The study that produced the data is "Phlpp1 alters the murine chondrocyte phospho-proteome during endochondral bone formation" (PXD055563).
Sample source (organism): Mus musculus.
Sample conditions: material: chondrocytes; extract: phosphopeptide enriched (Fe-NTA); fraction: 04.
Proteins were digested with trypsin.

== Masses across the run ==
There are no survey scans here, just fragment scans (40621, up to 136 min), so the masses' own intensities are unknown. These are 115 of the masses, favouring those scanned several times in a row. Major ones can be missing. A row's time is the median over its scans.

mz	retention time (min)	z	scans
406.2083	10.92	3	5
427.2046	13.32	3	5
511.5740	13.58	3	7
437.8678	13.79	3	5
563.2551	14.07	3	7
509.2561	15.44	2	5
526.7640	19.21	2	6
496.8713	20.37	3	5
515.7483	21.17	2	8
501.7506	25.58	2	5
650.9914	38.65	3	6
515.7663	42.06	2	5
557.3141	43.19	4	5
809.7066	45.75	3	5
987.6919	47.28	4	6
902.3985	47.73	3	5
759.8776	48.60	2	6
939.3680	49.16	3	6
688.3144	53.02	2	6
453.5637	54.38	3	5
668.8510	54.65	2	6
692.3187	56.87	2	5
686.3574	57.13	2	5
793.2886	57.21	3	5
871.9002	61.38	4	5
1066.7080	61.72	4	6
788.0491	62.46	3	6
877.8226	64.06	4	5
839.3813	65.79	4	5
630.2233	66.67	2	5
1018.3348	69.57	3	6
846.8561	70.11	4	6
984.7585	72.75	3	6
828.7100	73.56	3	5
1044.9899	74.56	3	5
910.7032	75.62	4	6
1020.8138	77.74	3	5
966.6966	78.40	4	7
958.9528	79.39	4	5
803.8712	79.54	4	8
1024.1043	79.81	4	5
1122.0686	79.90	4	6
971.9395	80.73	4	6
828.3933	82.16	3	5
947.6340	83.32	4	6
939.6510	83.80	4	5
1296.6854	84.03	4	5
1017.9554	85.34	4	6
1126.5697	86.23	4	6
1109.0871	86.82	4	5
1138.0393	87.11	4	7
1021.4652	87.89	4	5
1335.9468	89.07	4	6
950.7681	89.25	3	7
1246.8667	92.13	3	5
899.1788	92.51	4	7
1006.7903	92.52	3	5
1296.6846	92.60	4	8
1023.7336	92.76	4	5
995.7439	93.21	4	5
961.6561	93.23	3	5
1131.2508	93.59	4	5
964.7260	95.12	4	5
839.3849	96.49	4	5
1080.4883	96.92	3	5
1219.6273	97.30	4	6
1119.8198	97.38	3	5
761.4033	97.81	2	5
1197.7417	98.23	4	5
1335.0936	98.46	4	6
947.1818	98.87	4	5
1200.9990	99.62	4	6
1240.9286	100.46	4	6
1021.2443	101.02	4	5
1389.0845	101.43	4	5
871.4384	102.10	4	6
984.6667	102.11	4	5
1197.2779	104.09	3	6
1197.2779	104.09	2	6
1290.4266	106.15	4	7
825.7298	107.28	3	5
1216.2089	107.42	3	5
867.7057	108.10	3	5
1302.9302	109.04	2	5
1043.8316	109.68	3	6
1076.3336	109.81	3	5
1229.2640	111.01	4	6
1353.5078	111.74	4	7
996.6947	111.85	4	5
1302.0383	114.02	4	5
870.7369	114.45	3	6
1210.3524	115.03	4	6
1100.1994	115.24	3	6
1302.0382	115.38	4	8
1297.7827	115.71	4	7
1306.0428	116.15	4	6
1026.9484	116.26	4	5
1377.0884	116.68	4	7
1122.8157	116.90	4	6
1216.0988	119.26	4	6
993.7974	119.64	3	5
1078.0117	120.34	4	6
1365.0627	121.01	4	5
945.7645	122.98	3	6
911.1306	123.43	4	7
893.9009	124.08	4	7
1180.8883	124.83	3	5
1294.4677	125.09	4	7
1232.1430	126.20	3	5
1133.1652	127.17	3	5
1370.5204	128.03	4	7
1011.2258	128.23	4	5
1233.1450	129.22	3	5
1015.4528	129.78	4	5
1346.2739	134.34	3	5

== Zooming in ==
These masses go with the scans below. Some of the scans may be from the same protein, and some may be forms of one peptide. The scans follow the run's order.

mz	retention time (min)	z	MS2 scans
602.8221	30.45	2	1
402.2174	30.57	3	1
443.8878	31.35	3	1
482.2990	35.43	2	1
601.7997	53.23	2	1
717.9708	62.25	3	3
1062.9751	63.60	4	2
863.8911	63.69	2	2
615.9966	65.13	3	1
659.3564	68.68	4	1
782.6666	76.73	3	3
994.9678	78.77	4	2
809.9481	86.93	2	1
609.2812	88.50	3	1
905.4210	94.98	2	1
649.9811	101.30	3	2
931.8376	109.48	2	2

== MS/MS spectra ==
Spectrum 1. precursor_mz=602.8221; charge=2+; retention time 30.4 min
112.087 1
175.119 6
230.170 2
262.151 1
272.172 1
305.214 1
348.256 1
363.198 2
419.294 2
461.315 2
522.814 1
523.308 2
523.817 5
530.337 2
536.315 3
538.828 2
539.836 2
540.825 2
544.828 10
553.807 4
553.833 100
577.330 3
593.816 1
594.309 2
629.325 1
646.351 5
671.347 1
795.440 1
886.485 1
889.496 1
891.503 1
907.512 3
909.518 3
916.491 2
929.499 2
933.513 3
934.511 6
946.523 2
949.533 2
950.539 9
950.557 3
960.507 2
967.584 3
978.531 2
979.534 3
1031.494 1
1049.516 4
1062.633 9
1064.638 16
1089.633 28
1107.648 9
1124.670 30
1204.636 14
Candidate peptides:
1) (+304.21)-RS(+79.97)TITSR 0.90
2) (+304.21)-RS(+79.97)TLTSR 0.05
The I/L forms fit the peaks equally well.
Protein: Histone H2B type 1-C/E/G (H2bc4, Q6ZWY9) (or a close relative)
Peaks accounted for (first sequence):
112.087  imm R-NH3
175.119  y1
262.151  y2
305.214  tag ion
363.198  y3
461.315  b1
530.337  b2-H3PO4
553.833  parent-H3PO4 2+
577.330  y5
593.816  parent-H2O 2+
594.309  parent-NH3 2+
646.351  y6-H3PO4
1204.636  parent

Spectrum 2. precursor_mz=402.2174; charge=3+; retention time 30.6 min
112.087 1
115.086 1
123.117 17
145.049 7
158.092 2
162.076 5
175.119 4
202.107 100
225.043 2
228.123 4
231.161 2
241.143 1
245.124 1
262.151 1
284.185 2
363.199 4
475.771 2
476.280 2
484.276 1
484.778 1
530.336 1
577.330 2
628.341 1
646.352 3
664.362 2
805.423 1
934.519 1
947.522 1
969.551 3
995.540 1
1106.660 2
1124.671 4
The same neutral mass as scan 1, in a different charge state and at about the same time. The peaks in common include scan 1's y1, y2, y3 and y5.
Candidate peptides:
1) (+304.21)-RS(+79.97)TITSR 0.85
2) (+304.21)-RS(+79.97)TLTSR 0.05
The I/L forms fit the peaks equally well.
Protein: Histone H2B type 1-C/E/G (H2bc4, Q6ZWY9) (or a close relative)
Peaks accounted for (first sequence):
112.087  imm R-NH3
158.092  y1-NH3
175.119  y1
231.161  b1 2+
245.124  y2-NH3
262.151  y2
363.199  y3
476.280  y4
530.336  b2-H3PO4
577.330  y5
646.352  y6-H3PO4

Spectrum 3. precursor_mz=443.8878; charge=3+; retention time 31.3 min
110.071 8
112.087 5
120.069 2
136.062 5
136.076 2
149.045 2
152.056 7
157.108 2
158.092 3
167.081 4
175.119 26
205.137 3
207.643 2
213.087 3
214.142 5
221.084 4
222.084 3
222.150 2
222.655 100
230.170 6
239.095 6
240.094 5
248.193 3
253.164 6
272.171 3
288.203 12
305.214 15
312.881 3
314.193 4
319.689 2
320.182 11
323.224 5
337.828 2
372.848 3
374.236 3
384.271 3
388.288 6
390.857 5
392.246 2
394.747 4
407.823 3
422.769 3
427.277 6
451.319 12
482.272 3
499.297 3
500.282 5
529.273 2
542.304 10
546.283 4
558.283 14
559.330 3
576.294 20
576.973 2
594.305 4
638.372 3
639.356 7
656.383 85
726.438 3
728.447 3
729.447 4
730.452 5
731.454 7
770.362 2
Candidate peptides:
1) (+304.21)-SS(+79.97)DPDLRR 0.90
2) (+304.21)-S(+79.97)SDPDLRR 0.10
Too few site-determining ions to place the modification firmly.
Protein: Zinc finger, C3H1-type containing (Zfc3h1, B2RT41)
Peaks accounted for (first sequence):
112.087  imm R-NH3
157.108  y1-H2O
158.092  y1-NH3
175.119  y1
213.087  int. DP
214.142  y3-NH3 2+
222.655  y3 2+
305.214  tag ion
314.193  y2-NH3
319.689  y5-H2O 2+
320.182  y5-NH3 2+
392.246  b1
427.277  y3-NH3
482.272  int. PDLR
542.304  y4-NH3
559.330  y4
576.294  b3-H3PO4
638.372  y5-H2O
639.356  y5-NH3
656.383  y5

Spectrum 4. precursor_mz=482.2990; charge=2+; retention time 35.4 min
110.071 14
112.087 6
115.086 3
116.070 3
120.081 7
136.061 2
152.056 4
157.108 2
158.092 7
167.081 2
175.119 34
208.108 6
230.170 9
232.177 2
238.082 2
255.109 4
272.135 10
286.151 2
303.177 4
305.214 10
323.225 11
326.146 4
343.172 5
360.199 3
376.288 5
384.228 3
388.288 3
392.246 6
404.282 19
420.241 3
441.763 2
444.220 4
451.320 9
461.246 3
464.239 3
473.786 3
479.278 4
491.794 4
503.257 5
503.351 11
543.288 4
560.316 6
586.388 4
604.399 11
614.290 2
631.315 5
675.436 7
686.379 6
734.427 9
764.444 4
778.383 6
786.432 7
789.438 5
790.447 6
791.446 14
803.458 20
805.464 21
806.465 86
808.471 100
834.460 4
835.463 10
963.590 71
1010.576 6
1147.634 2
Candidate peptides:
1) (+304.21)-VLSGGAR 0.95
Protein: Uncharacterized protein (Dlst, Q8BHN4)
Peaks accounted for:
112.087  imm R-NH3
157.108  y1-H2O
158.092  y1-NH3
175.119  y1
286.151  y3-NH3
303.177  y3
305.214  tag ion
343.172  y4-NH3
360.199  y4
376.288  a1
404.282  b1
473.786  parent-NH3 2+
543.288  y6-NH3
560.316  y6
586.388  b3-H2O
604.399  b3
963.590  parent

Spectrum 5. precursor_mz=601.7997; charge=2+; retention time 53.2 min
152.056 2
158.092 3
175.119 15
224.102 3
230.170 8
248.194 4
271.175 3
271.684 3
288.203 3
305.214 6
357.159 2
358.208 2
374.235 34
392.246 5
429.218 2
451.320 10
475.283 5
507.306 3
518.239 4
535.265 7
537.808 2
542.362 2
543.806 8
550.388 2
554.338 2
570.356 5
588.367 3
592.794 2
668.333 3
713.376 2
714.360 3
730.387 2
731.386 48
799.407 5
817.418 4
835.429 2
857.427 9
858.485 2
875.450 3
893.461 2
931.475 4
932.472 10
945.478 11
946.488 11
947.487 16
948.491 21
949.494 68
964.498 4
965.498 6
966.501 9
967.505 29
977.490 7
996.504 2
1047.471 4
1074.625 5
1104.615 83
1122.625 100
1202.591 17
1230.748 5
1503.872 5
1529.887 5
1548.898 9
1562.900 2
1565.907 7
Candidate peptides:
1) (+304.21)-S(+79.97)PVC(+57.02)SLR 0.99
Protein: Exosome complex component RRP46 (Exosc5, Q9CRA8)
Peaks accounted for:
158.092  y1-NH3
175.119  y1
271.175  y2-NH3
288.203  y2
305.214  tag ion
358.208  y3-NH3
518.239  y4-NH3
535.265  y4
570.356  b3-H3PO4
592.794  parent-H2O 2+
668.333  b3
713.376  y6-H2O
714.360  y6-NH3
730.387  b4-H3PO4
731.386  y6
817.418  b5-H3PO4
1202.591  parent

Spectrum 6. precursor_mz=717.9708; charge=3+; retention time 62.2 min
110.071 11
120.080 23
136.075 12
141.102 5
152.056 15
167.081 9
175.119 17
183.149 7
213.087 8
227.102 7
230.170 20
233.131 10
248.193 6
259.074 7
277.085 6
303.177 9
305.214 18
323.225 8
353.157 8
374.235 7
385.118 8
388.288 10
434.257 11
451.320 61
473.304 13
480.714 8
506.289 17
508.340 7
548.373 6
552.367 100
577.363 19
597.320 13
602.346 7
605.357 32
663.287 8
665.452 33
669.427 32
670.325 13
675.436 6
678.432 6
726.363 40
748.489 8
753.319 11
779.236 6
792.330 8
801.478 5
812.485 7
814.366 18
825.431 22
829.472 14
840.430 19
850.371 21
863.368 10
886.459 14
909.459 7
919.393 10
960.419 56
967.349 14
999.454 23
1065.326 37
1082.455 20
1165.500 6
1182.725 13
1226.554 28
Candidate peptides:
1) (+304.21)-EYEVM(+15.99)YS(+79.97)PSC(+57.02)ETTR 0.98
Protein: La-related protein 4 (Larp4, Q8BWW4)
Peaks accounted for:
136.075  imm Y
175.119  y1
305.214  tag ion
434.257  b1
597.320  b2
726.363  b3
753.319  y6
825.431  b4
850.371  y7
919.393  y8-H3PO4
1082.455  y9-H3PO4

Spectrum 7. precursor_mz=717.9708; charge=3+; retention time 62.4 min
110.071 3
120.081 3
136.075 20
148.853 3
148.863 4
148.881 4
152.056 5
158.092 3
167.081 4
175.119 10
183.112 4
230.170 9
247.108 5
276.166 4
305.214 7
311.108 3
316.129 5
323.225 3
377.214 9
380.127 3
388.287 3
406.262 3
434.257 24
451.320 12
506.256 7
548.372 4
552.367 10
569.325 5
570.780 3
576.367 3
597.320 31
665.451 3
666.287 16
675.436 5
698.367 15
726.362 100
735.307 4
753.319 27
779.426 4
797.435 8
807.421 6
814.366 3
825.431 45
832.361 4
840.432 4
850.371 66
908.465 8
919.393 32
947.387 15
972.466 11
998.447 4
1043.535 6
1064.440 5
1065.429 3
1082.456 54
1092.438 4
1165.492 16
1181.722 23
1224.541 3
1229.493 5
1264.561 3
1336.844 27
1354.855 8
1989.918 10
The same precursor as scan 6 and at about the same time. Shared peaks include scan 6's b1, b2, b3, b4, y1, y6 and y7.
Candidate peptides:
1) (+304.21)-EYEVM(+15.99)YS(+79.97)PSC(+57.02)ETTR 0.99
Protein: La-related protein 4 (Larp4, Q8BWW4)
Peaks accounted for:
136.075  imm Y
158.092  y1-NH3
175.119  y1
276.166  y2
305.214  tag ion
311.108  int. M(+15.99)Y
377.214  y3
406.262  a1
434.257  b1
506.256  y4
569.325  a2
597.320  b2
666.287  y5
698.367  a3
726.362  b3
735.307  y6-H2O
753.319  y6
797.435  a4
807.421  b4-H2O
825.431  b4
832.361  y7-H2O
850.371  y7
908.465  b5-CH4SO
919.393  y8-H3PO4
972.466  b5
1082.456  y9-H3PO4
1229.493  y10-H3PO4

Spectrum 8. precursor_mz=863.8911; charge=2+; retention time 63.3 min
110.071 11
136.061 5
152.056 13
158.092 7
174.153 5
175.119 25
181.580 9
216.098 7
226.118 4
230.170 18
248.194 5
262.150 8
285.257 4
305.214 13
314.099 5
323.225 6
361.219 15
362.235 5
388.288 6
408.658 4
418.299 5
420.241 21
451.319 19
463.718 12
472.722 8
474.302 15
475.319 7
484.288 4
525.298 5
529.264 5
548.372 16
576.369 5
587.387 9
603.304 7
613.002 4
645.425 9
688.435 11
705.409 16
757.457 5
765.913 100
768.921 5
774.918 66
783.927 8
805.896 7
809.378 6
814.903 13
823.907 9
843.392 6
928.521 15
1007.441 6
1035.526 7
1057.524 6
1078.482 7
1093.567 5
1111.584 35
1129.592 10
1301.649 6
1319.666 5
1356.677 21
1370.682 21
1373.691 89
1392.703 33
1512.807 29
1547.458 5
Candidate peptides:
1) (+304.21)-DGGS(+79.97)GNS(+79.97)TIIVSR 0.95
Protein: E3 ubiquitin-protein ligase HUWE1 (Huwe1, Q7TMY8)
Peaks accounted for:
158.092  y1-NH3
175.119  y1
262.150  y2
305.214  tag ion
361.219  y3
420.241  b1
474.302  y4
587.387  y5
603.304  b4-H3PO4
688.435  y6
757.457  y7-H3PO4
814.903  parent-H3PO4 2+
928.521  y9-H3PO4

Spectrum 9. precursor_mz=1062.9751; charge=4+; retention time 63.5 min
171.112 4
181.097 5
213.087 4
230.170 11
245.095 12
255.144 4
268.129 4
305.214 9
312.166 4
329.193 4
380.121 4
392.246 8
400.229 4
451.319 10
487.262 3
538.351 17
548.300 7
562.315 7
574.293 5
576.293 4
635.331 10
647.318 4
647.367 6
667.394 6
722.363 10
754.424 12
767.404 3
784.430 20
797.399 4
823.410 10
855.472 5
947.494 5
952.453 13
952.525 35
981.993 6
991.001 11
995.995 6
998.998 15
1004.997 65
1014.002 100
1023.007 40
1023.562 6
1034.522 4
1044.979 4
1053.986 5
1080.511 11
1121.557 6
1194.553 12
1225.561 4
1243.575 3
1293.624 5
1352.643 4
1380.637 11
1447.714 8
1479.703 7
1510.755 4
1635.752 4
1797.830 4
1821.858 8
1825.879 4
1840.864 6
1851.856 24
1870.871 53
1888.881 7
Candidate peptides:
1) (+304.21)-TNDSTEQNVSDGTPM(+15.99)PDSYPTT(+79.97)PSSTDAPTSESK(+304.21) 0.50
2) (+304.21)-TNDSTEQNVSDGT(+79.97)PM(+15.99)PDSYPTTPSSTDAPTSESK(+304.21) 0.25
3) (+304.21)-TNDSTEQNVSDGTPM(+15.99)PDS(+79.97)YPTTPSSTDAPTSESK(+304.21) 0.05
Too few site-determining ions to place the modification firmly.
Protein: E3 ubiquitin-protein ligase HUWE1 (Huwe1, Q7TMY8), if the peptide is right
Peaks accounted for (first sequence):
305.214  tag ion
380.121  int. PTT(+79.97)
451.319  y1
538.351  y2
635.331  b3
667.394  y3
722.363  b4
754.424  y4
797.399  y13-H3PO4 2+
823.410  b5
855.472  y5
952.453  b6
952.525  y6
1023.562  y7
1080.511  b7
1121.557  y8-NH3
1194.553  b8
1293.624  b9
1510.755  y12
1635.752  b13-H2O

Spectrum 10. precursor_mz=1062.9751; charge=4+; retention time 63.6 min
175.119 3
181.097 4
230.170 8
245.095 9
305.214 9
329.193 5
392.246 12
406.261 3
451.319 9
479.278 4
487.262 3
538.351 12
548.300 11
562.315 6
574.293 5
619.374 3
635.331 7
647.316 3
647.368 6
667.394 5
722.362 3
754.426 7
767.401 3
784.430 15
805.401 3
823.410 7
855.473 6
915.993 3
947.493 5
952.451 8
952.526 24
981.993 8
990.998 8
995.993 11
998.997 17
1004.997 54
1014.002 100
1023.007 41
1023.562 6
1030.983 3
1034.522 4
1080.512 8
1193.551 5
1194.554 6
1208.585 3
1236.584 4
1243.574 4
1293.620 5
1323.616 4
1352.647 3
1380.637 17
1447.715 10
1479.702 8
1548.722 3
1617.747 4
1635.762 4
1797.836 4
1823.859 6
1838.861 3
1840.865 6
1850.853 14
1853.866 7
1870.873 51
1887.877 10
Candidate peptides:
1) (+304.21)-TNDSTEQNVSDGT(+79.97)PM(+15.99)PDSYPTTPSSTDAPTSESK(+304.21) 0.35
2) (+304.21)-TNDSTEQNVSDGTPM(+15.99)PDSYPTT(+79.97)PSSTDAPTSESK(+304.21) 0.20
3) (+304.21)-TNDSTEQNVSDGTPM(+15.99)PDS(+79.97)YPTTPSSTDAPTSESK(+304.21) 0.10
4) (+304.21)-TNDSTEQNVSDGTPM(+15.99)PDSYPTTPSS(+79.97)TDAPTSESK(+304.21) 0.10
Too few site-determining ions to place the modification firmly.
Protein: E3 ubiquitin-protein ligase HUWE1 (Huwe1, Q7TMY8), if the peptide is right
Peaks accounted for (first sequence):
305.214  tag ion
406.261  b1
451.319  y1
538.351  y2
635.331  b3
667.394  y3
722.362  b4
754.426  y4
805.401  b5-H2O
823.410  b5
855.473  y5
952.451  b6
952.526  y6
1023.562  y7
1080.512  b7
1194.554  b8
1293.620  b9

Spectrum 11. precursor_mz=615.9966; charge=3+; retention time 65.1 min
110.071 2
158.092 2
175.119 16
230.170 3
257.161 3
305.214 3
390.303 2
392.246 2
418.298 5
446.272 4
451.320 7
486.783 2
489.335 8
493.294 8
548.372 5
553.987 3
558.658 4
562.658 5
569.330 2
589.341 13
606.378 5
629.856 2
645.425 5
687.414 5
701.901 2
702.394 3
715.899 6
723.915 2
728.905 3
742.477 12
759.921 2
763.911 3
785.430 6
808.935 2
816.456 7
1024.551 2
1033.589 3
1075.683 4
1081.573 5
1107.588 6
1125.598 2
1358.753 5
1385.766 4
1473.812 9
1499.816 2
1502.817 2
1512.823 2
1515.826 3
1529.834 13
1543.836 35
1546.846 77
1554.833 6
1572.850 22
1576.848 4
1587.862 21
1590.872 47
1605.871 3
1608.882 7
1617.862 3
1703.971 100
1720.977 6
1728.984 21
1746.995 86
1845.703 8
Candidate peptides:
1) (+304.21)-STITS(+79.97)REIQTAVR 0.65
2) (+304.21)-STIT(+79.97)SREIQTAVR 0.25
Too few site-determining ions to place the modification firmly.
Protein: Histone H2B type 1-C/E/G (H2bc4, Q6ZWY9) (or a close relative)
Peaks accounted for (first sequence):
158.092  y1-NH3
175.119  y1
257.161  y2-NH3
305.214  tag ion
392.246  b1
446.272  y4
486.783  y8 2+
493.294  b2
606.378  b3
687.414  y6
702.394  b10-H3PO4 2+
816.456  y7

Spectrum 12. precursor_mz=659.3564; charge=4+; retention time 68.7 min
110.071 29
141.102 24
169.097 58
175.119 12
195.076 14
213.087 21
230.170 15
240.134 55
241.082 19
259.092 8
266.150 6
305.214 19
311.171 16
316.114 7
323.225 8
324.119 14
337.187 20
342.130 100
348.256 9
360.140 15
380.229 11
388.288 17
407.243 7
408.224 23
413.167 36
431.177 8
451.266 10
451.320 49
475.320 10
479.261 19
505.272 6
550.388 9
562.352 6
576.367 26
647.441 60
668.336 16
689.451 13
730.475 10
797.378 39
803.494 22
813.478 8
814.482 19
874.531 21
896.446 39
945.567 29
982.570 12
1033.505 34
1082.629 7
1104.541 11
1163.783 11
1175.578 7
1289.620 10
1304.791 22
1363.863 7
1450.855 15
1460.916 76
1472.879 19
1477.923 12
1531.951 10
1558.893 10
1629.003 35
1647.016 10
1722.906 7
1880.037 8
Candidate peptides:
1) (+42.01)-SETAPAAPAAPAPAEK(+304.21)T(+79.97)PVK(+304.21) 0.90
Protein: Histone H1.4 (H1-4, P43274)
Peaks accounted for:
240.134  int. APA
241.082  b2-H2O
259.092  b2
266.150  int. PAP
305.214  tag ion
311.171  int. APAA
337.187  int. PAAP
342.130  b3-H2O
360.140  b3
408.224  int. PAAPA
413.167  b4-H2O
431.177  b4
451.320  y1
479.261  int. PAAPAA
550.388  y2
647.441  y3
730.475  y4-H3PO4

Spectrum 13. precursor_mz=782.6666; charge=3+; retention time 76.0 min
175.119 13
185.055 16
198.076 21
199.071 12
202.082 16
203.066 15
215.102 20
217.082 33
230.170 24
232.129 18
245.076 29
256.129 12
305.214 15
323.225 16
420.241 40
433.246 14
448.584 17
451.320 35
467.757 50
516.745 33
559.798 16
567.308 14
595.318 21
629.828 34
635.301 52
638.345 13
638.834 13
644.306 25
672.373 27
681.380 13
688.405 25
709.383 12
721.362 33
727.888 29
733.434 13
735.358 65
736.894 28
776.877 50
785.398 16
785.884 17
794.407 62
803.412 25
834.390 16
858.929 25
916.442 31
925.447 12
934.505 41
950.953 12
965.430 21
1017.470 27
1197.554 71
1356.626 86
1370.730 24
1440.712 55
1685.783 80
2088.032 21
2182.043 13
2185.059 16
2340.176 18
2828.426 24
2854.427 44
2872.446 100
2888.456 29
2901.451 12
Candidate peptides:
1) (+304.21)-DFAARS(+79.97)PSAS(+79.97)ITDEDSNV 0.85
2) (+304.21)-DFAARS(+79.97)PSASIT(+79.97)DEDSNV 0.05
Too few site-determining ions to place the modification firmly.
Protein: Liprin-beta-1 (Ppfibp1, Q8C8U0)
Peaks accounted for (first sequence):
215.102  y2-NH3
232.129  y2
256.129  int. PSA
305.214  tag ion
420.241  b1
433.246  b5 2+
467.757  b6-H3PO4 2+
516.745  b6 2+
559.798  b8-H3PO4 2+
567.308  b2
595.318  b9-H3PO4 2+
635.301  b9-H2O 2+
638.345  b3
644.306  b9 2+
709.383  b4
735.358  b11-H3PO4 2+
785.884  b12-H3PO4 2+
934.505  b6-H3PO4
965.430  b15-H3PO4 2+
1356.626  b10-H3PO4
1685.783  b13-H3PO4

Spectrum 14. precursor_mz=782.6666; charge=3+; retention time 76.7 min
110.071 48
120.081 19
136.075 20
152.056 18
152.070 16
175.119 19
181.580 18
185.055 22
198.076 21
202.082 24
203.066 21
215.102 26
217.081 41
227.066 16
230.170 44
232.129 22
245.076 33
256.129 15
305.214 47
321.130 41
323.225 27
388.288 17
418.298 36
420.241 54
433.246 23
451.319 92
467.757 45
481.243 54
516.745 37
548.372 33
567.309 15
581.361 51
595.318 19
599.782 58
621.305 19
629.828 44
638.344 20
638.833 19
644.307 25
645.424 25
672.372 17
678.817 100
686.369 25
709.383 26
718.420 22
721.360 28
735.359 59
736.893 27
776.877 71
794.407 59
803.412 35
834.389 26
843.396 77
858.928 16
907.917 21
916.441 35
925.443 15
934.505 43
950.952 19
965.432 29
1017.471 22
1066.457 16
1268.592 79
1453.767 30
Same precursor as scan 13. The peaks in common include scan 13's b1, b2, b3, b4, b5 2+, b6 2+, b9 2+ and y2.
Candidate peptides:
1) (+304.21)-DFAARS(+79.97)PSAS(+79.97)ITDEDSNV 0.80
2) (+304.21)-DFAARS(+79.97)PS(+79.97)ASITDEDSNV 0.15
Too few site-determining ions to place the modification firmly.
Protein: Liprin-beta-1 (Ppfibp1, Q8C8U0)
Peaks accounted for (first sequence):
120.081  imm F
215.102  y2-NH3
232.129  y2
256.129  int. PSA
305.214  tag ion
420.241  b1
433.246  b5 2+
467.757  b6-H3PO4 2+
516.745  b6 2+
567.309  b2
595.318  b9-H3PO4 2+
599.782  b8-H2O 2+
638.344  b3
644.307  b9 2+
678.817  b10-H3PO4 2+
709.383  b4
735.359  b11-H3PO4 2+
843.396  b13-H3PO4 2+
907.917  b14-H3PO4 2+
934.505  b6-H3PO4
965.432  b15-H3PO4 2+

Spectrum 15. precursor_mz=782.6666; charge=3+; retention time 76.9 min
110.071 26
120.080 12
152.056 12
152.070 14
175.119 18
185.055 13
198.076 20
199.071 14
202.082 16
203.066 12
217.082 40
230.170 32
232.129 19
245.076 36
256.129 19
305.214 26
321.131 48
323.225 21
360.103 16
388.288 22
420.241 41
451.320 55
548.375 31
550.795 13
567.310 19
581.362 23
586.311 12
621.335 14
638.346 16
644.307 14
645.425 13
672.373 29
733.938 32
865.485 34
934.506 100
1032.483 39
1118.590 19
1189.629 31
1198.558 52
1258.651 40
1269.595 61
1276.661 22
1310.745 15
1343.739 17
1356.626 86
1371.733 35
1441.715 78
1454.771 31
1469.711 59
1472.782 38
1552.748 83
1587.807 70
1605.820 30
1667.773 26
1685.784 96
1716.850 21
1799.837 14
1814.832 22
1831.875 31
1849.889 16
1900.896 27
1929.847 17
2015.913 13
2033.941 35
Same precursor as scan 13. Recurring here: that scan's b1, b2, b3, b9 2+ and y2.
Candidate peptides:
1) (+304.21)-DFAARS(+79.97)PSAS(+79.97)ITDEDSNV 0.55
2) (+304.21)-DFAARS(+79.97)PSASITDEDS(+79.97)NV 0.25
3) (+304.21)-DFAARS(+79.97)PSASIT(+79.97)DEDSNV 0.15
Too few site-determining ions to place the modification firmly.
Protein: Liprin-beta-1 (Ppfibp1, Q8C8U0)
Peaks accounted for (first sequence):
120.080  imm F
232.129  y2
256.129  int. PSA
305.214  tag ion
360.103  int. DED
420.241  b1
567.310  b2
638.346  b3
644.307  b9 2+
865.485  b5
934.506  b6-H3PO4
1032.483  b6
1118.590  b8-H3PO4
1189.629  b9-H3PO4
1198.558  b8-H2O
1269.595  b9-H2O
1356.626  b10-H3PO4
1469.711  b11-H3PO4
1685.784  b13-H3PO4
1814.832  b14-H3PO4
1929.847  b15-H3PO4

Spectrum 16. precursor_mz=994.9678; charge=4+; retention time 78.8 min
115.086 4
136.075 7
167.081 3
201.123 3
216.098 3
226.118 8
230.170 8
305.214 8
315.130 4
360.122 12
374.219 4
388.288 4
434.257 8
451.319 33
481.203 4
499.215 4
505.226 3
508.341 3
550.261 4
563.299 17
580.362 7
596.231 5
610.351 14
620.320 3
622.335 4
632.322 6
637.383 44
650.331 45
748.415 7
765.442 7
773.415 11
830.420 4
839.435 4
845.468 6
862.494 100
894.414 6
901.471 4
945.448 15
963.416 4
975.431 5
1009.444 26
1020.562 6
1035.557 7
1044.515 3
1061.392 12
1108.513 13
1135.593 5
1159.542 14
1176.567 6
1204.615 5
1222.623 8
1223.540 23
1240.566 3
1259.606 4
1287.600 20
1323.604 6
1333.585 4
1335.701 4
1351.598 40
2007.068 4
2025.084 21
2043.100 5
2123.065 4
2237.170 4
Candidate peptides:
1) (+304.21)-EESPM(+15.99)DVDQPS(+79.97)PSAQDTQSIVISDGTPQGEK(+304.21) 0.60
2) (+304.21)-EESPM(+15.99)DVDQPSPSAQDTQS(+79.97)IVISDGTPQGEK(+304.21) 0.15
3) (+304.21)-EESPM(+15.99)DVDQPSPS(+79.97)AQDTQSIVISDGTPQGEK(+304.21) 0.15
4) (+304.21)-EESPM(+15.99)DVDQPSPSAQDT(+79.97)QSIVISDGTPQGEK(+304.21) 0.10
Too few site-determining ions to place the modification firmly.
Protein: E3 ubiquitin-protein ligase HUWE1 (Huwe1, Q7TMY8)
Peaks accounted for (first sequence):
201.123  int. SI
216.098  int. QS
226.118  int. QP
305.214  tag ion
315.130  int. AQD
360.122  int. PM(+15.99)D
374.219  y4-H2O 2+
434.257  b1
451.319  y1
499.215  int. PSAQD
563.299  b2
580.362  y2
622.335  a3
632.322  b3-H2O
637.383  y3
650.331  b3
748.415  y4-NH3
765.442  y4
830.420  b5-CH4SO
845.468  y5-NH3
862.494  y5
894.414  b5
945.448  b6-CH4SO
1009.444  b6
1020.562  y7
1044.515  b7-CH4SO
1108.513  b7
1135.593  y8
1159.542  b8-CH4SO
1204.615  y9-H2O
1222.623  y9
1223.540  b8
1287.600  b9-CH4SO
1323.604  a9
1333.585  b9-H2O
1335.701  y10
1351.598  b9

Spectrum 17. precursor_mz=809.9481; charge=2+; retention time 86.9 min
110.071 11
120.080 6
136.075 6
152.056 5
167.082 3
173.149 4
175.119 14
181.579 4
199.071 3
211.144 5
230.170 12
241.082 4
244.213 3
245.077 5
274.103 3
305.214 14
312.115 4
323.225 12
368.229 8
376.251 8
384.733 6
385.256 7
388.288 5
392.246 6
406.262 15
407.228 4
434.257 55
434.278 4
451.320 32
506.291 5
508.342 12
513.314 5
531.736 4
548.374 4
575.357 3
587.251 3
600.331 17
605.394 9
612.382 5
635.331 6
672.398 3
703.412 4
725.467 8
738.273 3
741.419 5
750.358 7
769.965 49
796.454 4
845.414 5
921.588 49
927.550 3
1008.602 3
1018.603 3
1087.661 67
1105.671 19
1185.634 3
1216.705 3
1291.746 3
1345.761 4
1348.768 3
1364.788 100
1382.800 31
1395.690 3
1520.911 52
Candidate peptides:
1) (+304.21)-EPS(+79.97)PVLVQPLR 0.99
Protein: La-related protein 4 (Larp4, Q8BWW4)
Peaks accounted for:
175.119  y1
305.214  tag ion
368.229  y3-NH3
385.256  y3
406.262  a1
434.257  b1
513.314  y4
600.331  b3-H3PO4
612.382  y5
725.467  y6
796.454  b5-H3PO4
921.588  y8
1008.602  b7-H3PO4
1087.661  y10-H3PO4
1185.634  y10

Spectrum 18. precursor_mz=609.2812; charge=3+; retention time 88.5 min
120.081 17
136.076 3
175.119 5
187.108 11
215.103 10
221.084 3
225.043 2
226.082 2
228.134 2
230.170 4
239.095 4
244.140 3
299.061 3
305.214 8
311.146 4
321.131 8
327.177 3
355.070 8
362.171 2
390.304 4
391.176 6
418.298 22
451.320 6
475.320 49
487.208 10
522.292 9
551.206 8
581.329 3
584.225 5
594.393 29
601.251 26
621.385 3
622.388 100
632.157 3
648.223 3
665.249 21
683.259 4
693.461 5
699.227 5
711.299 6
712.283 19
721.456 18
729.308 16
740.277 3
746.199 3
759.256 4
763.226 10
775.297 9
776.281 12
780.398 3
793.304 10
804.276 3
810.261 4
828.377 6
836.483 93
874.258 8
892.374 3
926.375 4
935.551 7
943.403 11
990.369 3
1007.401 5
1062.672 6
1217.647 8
Candidate peptides:
1) (+304.21)-LGFVDVQNC(+57.02)M(+15.99)S(+79.97)R 0.99
Protein: Inositol 1,4,5-trisphosphate-gated calcium channel ITPR3 (Itpr3, P70227)
Peaks accounted for:
120.081  imm F
175.119  y1
187.108  int. VD-CO
215.103  int. VD
228.134  int. VQ
244.140  y2-H3PO4
305.214  tag ion
362.171  int. FVD
390.304  a1
391.176  y3-H3PO4
418.298  b1
475.320  b2
551.206  y4-H3PO4
594.393  a3
622.388  b3
632.157  y4-NH3
665.249  y5-H3PO4
693.461  a4
699.227  y5-CH4SO
721.456  b4
746.199  y5-NH3
763.226  y5
793.304  y6-H3PO4
836.483  b5
874.258  y6-NH3
892.374  y7-H3PO4
935.551  b6
1007.401  y8-H3PO4

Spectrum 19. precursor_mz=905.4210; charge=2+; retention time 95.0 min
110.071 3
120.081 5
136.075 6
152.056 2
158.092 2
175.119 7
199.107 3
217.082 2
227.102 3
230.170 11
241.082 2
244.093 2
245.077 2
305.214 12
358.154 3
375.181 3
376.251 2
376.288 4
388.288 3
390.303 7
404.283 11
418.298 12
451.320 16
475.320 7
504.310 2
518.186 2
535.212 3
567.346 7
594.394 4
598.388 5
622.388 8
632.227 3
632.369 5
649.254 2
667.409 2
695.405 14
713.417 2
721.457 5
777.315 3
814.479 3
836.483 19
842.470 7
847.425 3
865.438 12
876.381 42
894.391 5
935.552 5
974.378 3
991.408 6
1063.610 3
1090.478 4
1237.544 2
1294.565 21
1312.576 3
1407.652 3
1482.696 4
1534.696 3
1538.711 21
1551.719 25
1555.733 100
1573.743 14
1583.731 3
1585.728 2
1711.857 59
Relative to scan 18, the neutral mass is about 15.99 Da lighter. Shared peaks include that scan's b1, b2, b3, b4, b5, b6 and y1.
Candidate peptides:
1) (+304.21)-LGFVDVQNC(+57.02)MS(+79.97)R 0.99
Protein: Inositol 1,4,5-trisphosphate-gated calcium channel ITPR3 (Itpr3, P70227)
Peaks accounted for:
120.081  imm F
158.092  y1-NH3
175.119  y1
305.214  tag ion
375.181  y3-H3PO4
390.303  a1
418.298  b1
475.320  b2
535.212  y4-H3PO4
594.394  a3
622.388  b3
649.254  y5-H3PO4
721.457  b4
777.315  y6-H3PO4
836.483  b5
876.381  y7-H3PO4
935.552  b6
991.408  y8-H3PO4
1063.610  b7
1090.478  y9-H3PO4
1237.544  y10-H3PO4
1294.565  y11-H3PO4

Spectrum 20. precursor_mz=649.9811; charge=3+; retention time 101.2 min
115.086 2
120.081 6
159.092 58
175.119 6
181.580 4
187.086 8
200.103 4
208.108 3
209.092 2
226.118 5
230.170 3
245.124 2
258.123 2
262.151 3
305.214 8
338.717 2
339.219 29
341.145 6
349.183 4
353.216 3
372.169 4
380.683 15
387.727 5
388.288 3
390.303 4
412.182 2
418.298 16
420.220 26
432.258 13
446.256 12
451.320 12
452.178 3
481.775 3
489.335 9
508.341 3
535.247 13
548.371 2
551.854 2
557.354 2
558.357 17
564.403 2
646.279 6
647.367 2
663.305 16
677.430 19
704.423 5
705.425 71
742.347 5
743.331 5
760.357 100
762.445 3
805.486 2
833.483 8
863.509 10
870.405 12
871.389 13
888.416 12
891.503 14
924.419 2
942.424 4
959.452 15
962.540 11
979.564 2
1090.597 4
Candidate peptides:
1) (+304.21)-LAS(+79.97)FWAQPQDASSR 0.99
Protein: Acylglycerol kinase, mitochondrial (Agk, Q9ESW4)
Peaks accounted for:
120.081  imm F
159.092  imm W
175.119  y1
200.103  int. AQ
226.118  int. QP
245.124  y2-NH3
258.123  int. WA
262.151  y2
305.214  tag ion
341.145  int. PQD
349.183  y3
372.169  y7-NH3 2+
380.683  y7 2+
390.303  a1
412.182  int. PQDA
418.298  b1
420.220  y4
489.335  b2
535.247  y5
558.357  b3-H3PO4
646.279  y6-NH3
663.305  y6
705.425  b4-H3PO4
742.347  y7-H2O
743.331  y7-NH3
760.357  y7
870.405  y8-H2O
871.389  y8-NH3
888.416  y8
891.503  b5-H3PO4
942.424  y9-NH3
959.452  y9
962.540  b6-H3PO4
1090.597  b7-H3PO4

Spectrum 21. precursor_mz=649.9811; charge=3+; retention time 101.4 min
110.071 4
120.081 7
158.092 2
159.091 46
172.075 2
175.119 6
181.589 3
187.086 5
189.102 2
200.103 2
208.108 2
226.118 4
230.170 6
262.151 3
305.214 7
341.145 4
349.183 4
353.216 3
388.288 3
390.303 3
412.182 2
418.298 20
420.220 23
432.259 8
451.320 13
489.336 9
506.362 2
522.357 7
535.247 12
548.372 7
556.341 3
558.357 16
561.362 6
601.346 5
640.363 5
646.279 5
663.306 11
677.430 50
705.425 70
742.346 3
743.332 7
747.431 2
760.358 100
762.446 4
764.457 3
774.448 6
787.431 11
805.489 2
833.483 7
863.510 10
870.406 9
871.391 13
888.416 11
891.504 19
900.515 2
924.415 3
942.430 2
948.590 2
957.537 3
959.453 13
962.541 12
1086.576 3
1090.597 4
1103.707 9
Same precursor as scan 20 and at about the same time. Shared peaks include that scan's y2, y3, y4, y5, y6, y7, y8 and y9.
Candidate peptides:
1) (+304.21)-LAS(+79.97)FWAQPQDASSR 0.99
Protein: Acylglycerol kinase, mitochondrial (Agk, Q9ESW4)
Peaks accounted for:
120.081  imm F
158.092  y1-NH3
159.091  imm W
175.119  y1
200.103  int. AQ
226.118  int. QP
262.151  y2
305.214  tag ion
341.145  int. PQD
349.183  y3
390.303  a1
412.182  int. PQDA
418.298  b1
420.220  y4
489.336  b2
535.247  y5
558.357  b3-H3PO4
646.279  y6-NH3
663.306  y6
705.425  b4-H3PO4
742.346  y7-H2O
743.332  y7-NH3
760.358  y7
870.406  y8-H2O
871.391  y8-NH3
888.416  y8
891.504  b5-H3PO4
942.430  y9-NH3
959.453  y9
962.541  b6-H3PO4
1090.597  b7-H3PO4

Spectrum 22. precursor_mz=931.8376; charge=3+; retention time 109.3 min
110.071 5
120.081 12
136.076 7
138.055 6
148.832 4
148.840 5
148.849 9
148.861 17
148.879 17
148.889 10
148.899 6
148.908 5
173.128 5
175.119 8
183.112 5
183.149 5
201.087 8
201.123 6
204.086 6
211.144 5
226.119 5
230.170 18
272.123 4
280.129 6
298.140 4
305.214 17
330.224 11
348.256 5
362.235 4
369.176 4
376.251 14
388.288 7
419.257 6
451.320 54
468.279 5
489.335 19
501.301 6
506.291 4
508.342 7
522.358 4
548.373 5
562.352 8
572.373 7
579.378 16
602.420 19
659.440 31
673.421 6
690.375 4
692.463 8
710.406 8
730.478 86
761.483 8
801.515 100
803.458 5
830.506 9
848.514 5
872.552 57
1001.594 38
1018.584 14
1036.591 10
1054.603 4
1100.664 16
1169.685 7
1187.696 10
Candidate peptides:
1) (+304.21)-AILGAAAEVSLSDGVSTSS(+79.97)LQK(+304.21) via the M+1 peak 0.60
2) (+304.21)-AILGAAAEVSLS(+79.97)DGVSTSSLQK(+304.21) via the M+1 peak 0.15
3) (+304.21)-AILGAAAEVSLSDGVSTS(+79.97)SLQK(+304.21) via the M+1 peak 0.15
Too few site-determining ions to place the modification firmly.
Protein: Liprin-beta-1 (Ppfibp1, Q8C8U0)
Peaks accounted for (first sequence):
173.128  int. SL-CO
183.112  int. SL-H2O
201.087  int. AE
201.123  int. SL
272.123  int. AAE
305.214  tag ion
348.256  a1
376.251  b1
451.320  y1
489.335  b2
562.352  y2-NH3
579.378  y2
602.420  b3
659.440  b4
692.463  y3
730.478  b5
761.483  y4-H3PO4
801.515  b6
848.514  y5-H3PO4
872.552  b7
1001.594  b8
1036.591  y7-H3PO4
1100.664  b9
1169.685  b10-H2O
1187.696  b10

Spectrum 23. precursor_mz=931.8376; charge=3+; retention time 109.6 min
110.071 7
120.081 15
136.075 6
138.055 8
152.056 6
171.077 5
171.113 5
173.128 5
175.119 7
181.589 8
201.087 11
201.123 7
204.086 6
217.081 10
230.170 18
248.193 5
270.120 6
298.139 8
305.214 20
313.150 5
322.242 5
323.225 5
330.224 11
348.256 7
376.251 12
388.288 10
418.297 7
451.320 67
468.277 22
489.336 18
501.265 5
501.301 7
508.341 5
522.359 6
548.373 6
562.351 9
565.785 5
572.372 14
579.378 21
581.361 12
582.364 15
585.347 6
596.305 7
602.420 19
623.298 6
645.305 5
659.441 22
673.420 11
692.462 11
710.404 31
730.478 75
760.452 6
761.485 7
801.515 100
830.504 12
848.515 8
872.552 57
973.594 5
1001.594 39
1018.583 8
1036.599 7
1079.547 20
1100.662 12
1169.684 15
Candidate peptides:
1) (+304.21)-AILGAAAEVSLSDGVSTSS(+79.97)LQK(+304.21) via the M+1 peak 0.65
2) (+304.21)-AILGAAAEVSLSDGVSTS(+79.97)SLQK(+304.21) via the M+1 peak 0.15
3) (+304.21)-AILGAAAEVS(+79.97)LSDGVSTSSLQK(+304.21) via the M+1 peak 0.10
Too few site-determining ions to place the modification firmly.
Protein: Liprin-beta-1 (Ppfibp1, Q8C8U0)
Peaks accounted for (first sequence):
171.113  int. LG
173.128  int. SL-CO
201.087  int. AE
201.123  int. SL
305.214  tag ion
348.256  a1
376.251  b1
451.320  y1
489.336  b2
562.351  y2-NH3
579.378  y2
602.420  b3
659.441  b4
692.462  y3
730.478  b5
761.485  y4-H3PO4
801.515  b6
848.515  y5-H3PO4
872.552  b7
973.594  a8
1001.594  b8
1036.599  y7-H3PO4
1100.662  b9
1169.684  b10-H2O

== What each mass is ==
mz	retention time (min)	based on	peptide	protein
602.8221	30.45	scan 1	(+304.21)-RS(+79.97)TITSR	H2bc4 (or a close relative)
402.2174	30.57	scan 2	(+304.21)-RS(+79.97)TITSR	H2bc4 (or a close relative)
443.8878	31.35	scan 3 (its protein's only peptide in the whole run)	(+304.21)-SS(+79.97)DPDLRR (site uncertain)	Zfc3h1 (rests on one peptide)
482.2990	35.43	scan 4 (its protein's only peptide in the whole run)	(+304.21)-VLSGGAR	Dlst (rests on one peptide)
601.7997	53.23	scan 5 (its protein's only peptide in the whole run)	(+304.21)-S(+79.97)PVC(+57.02)SLR	Exosc5 (rests on one peptide)
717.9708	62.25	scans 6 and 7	(+304.21)-EYEVM(+15.99)YS(+79.97)PSC(+57.02)ETTR	Larp4
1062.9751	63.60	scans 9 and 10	(+304.21)-TNDSTEQNVSDGTPM(+15.99)PDSYPTT(+79.97)PSSTDAPTSESK(+304.21) (uncertain)	Huwe1, if the peptide is right
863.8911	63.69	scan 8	(+304.21)-DGGS(+79.97)GNS(+79.97)TIIVSR	Huwe1
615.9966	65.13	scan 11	(+304.21)-STITS(+79.97)REIQTAVR (site uncertain)	H2bc4 (or a close relative)
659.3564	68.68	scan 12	(+42.01)-SETAPAAPAAPAPAEK(+304.21)T(+79.97)PVK(+304.21)	H1-4
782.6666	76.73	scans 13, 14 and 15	(+304.21)-DFAARS(+79.97)PSAS(+79.97)ITDEDSNV (site uncertain)	Ppfibp1
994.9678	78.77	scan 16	(+304.21)-EESPM(+15.99)DVDQPS(+79.97)PSAQDTQSIVISDGTPQGEK(+304.21) (site uncertain)	Huwe1
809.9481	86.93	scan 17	(+304.21)-EPS(+79.97)PVLVQPLR	Larp4
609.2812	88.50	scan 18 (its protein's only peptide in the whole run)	(+304.21)-LGFVDVQNC(+57.02)M(+15.99)S(+79.97)R	Itpr3 (rests on one peptide)
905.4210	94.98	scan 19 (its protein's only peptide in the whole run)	(+304.21)-LGFVDVQNC(+57.02)MS(+79.97)R	Itpr3 (rests on one peptide)
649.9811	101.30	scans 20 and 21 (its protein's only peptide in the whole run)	(+304.21)-LAS(+79.97)FWAQPQDASSR	Agk (rests on one peptide)
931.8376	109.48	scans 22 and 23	(+304.21)-AILGAAAEVSLSDGVSTSS(+79.97)LQK(+304.21) via the M+1 peak (site uncertain)	Ppfibp1

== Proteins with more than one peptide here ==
- Scans 1, 2 and 11: 2 peptides of Histone H2B type 1-C/E/G (H2bc4, Q6ZWY9). These scans cover residues 87-100 of its 126 residues. Each could also come from a close relative.
- Scans 6, 7 and 17: 2 peptides of La-related protein 4 (Larp4, Q8BWW4). These scans cover residues 63-76 and 624-634 of its 719 residues.
- Scans 8 and 16: 2 peptides of E3 ubiquitin-protein ligase HUWE1 (Huwe1, Q7TMY8). These scans cover residues 2359-2371 and 3808-3838 of its 4377 residues. Scans 9 and 10 may belong here too.
- Scans 13, 14, 15, 22 and 23: 2 peptides of Liprin-beta-1 (Ppfibp1, Q8C8U0). These scans cover residues 411-432 and 952-969 of its 969 residues.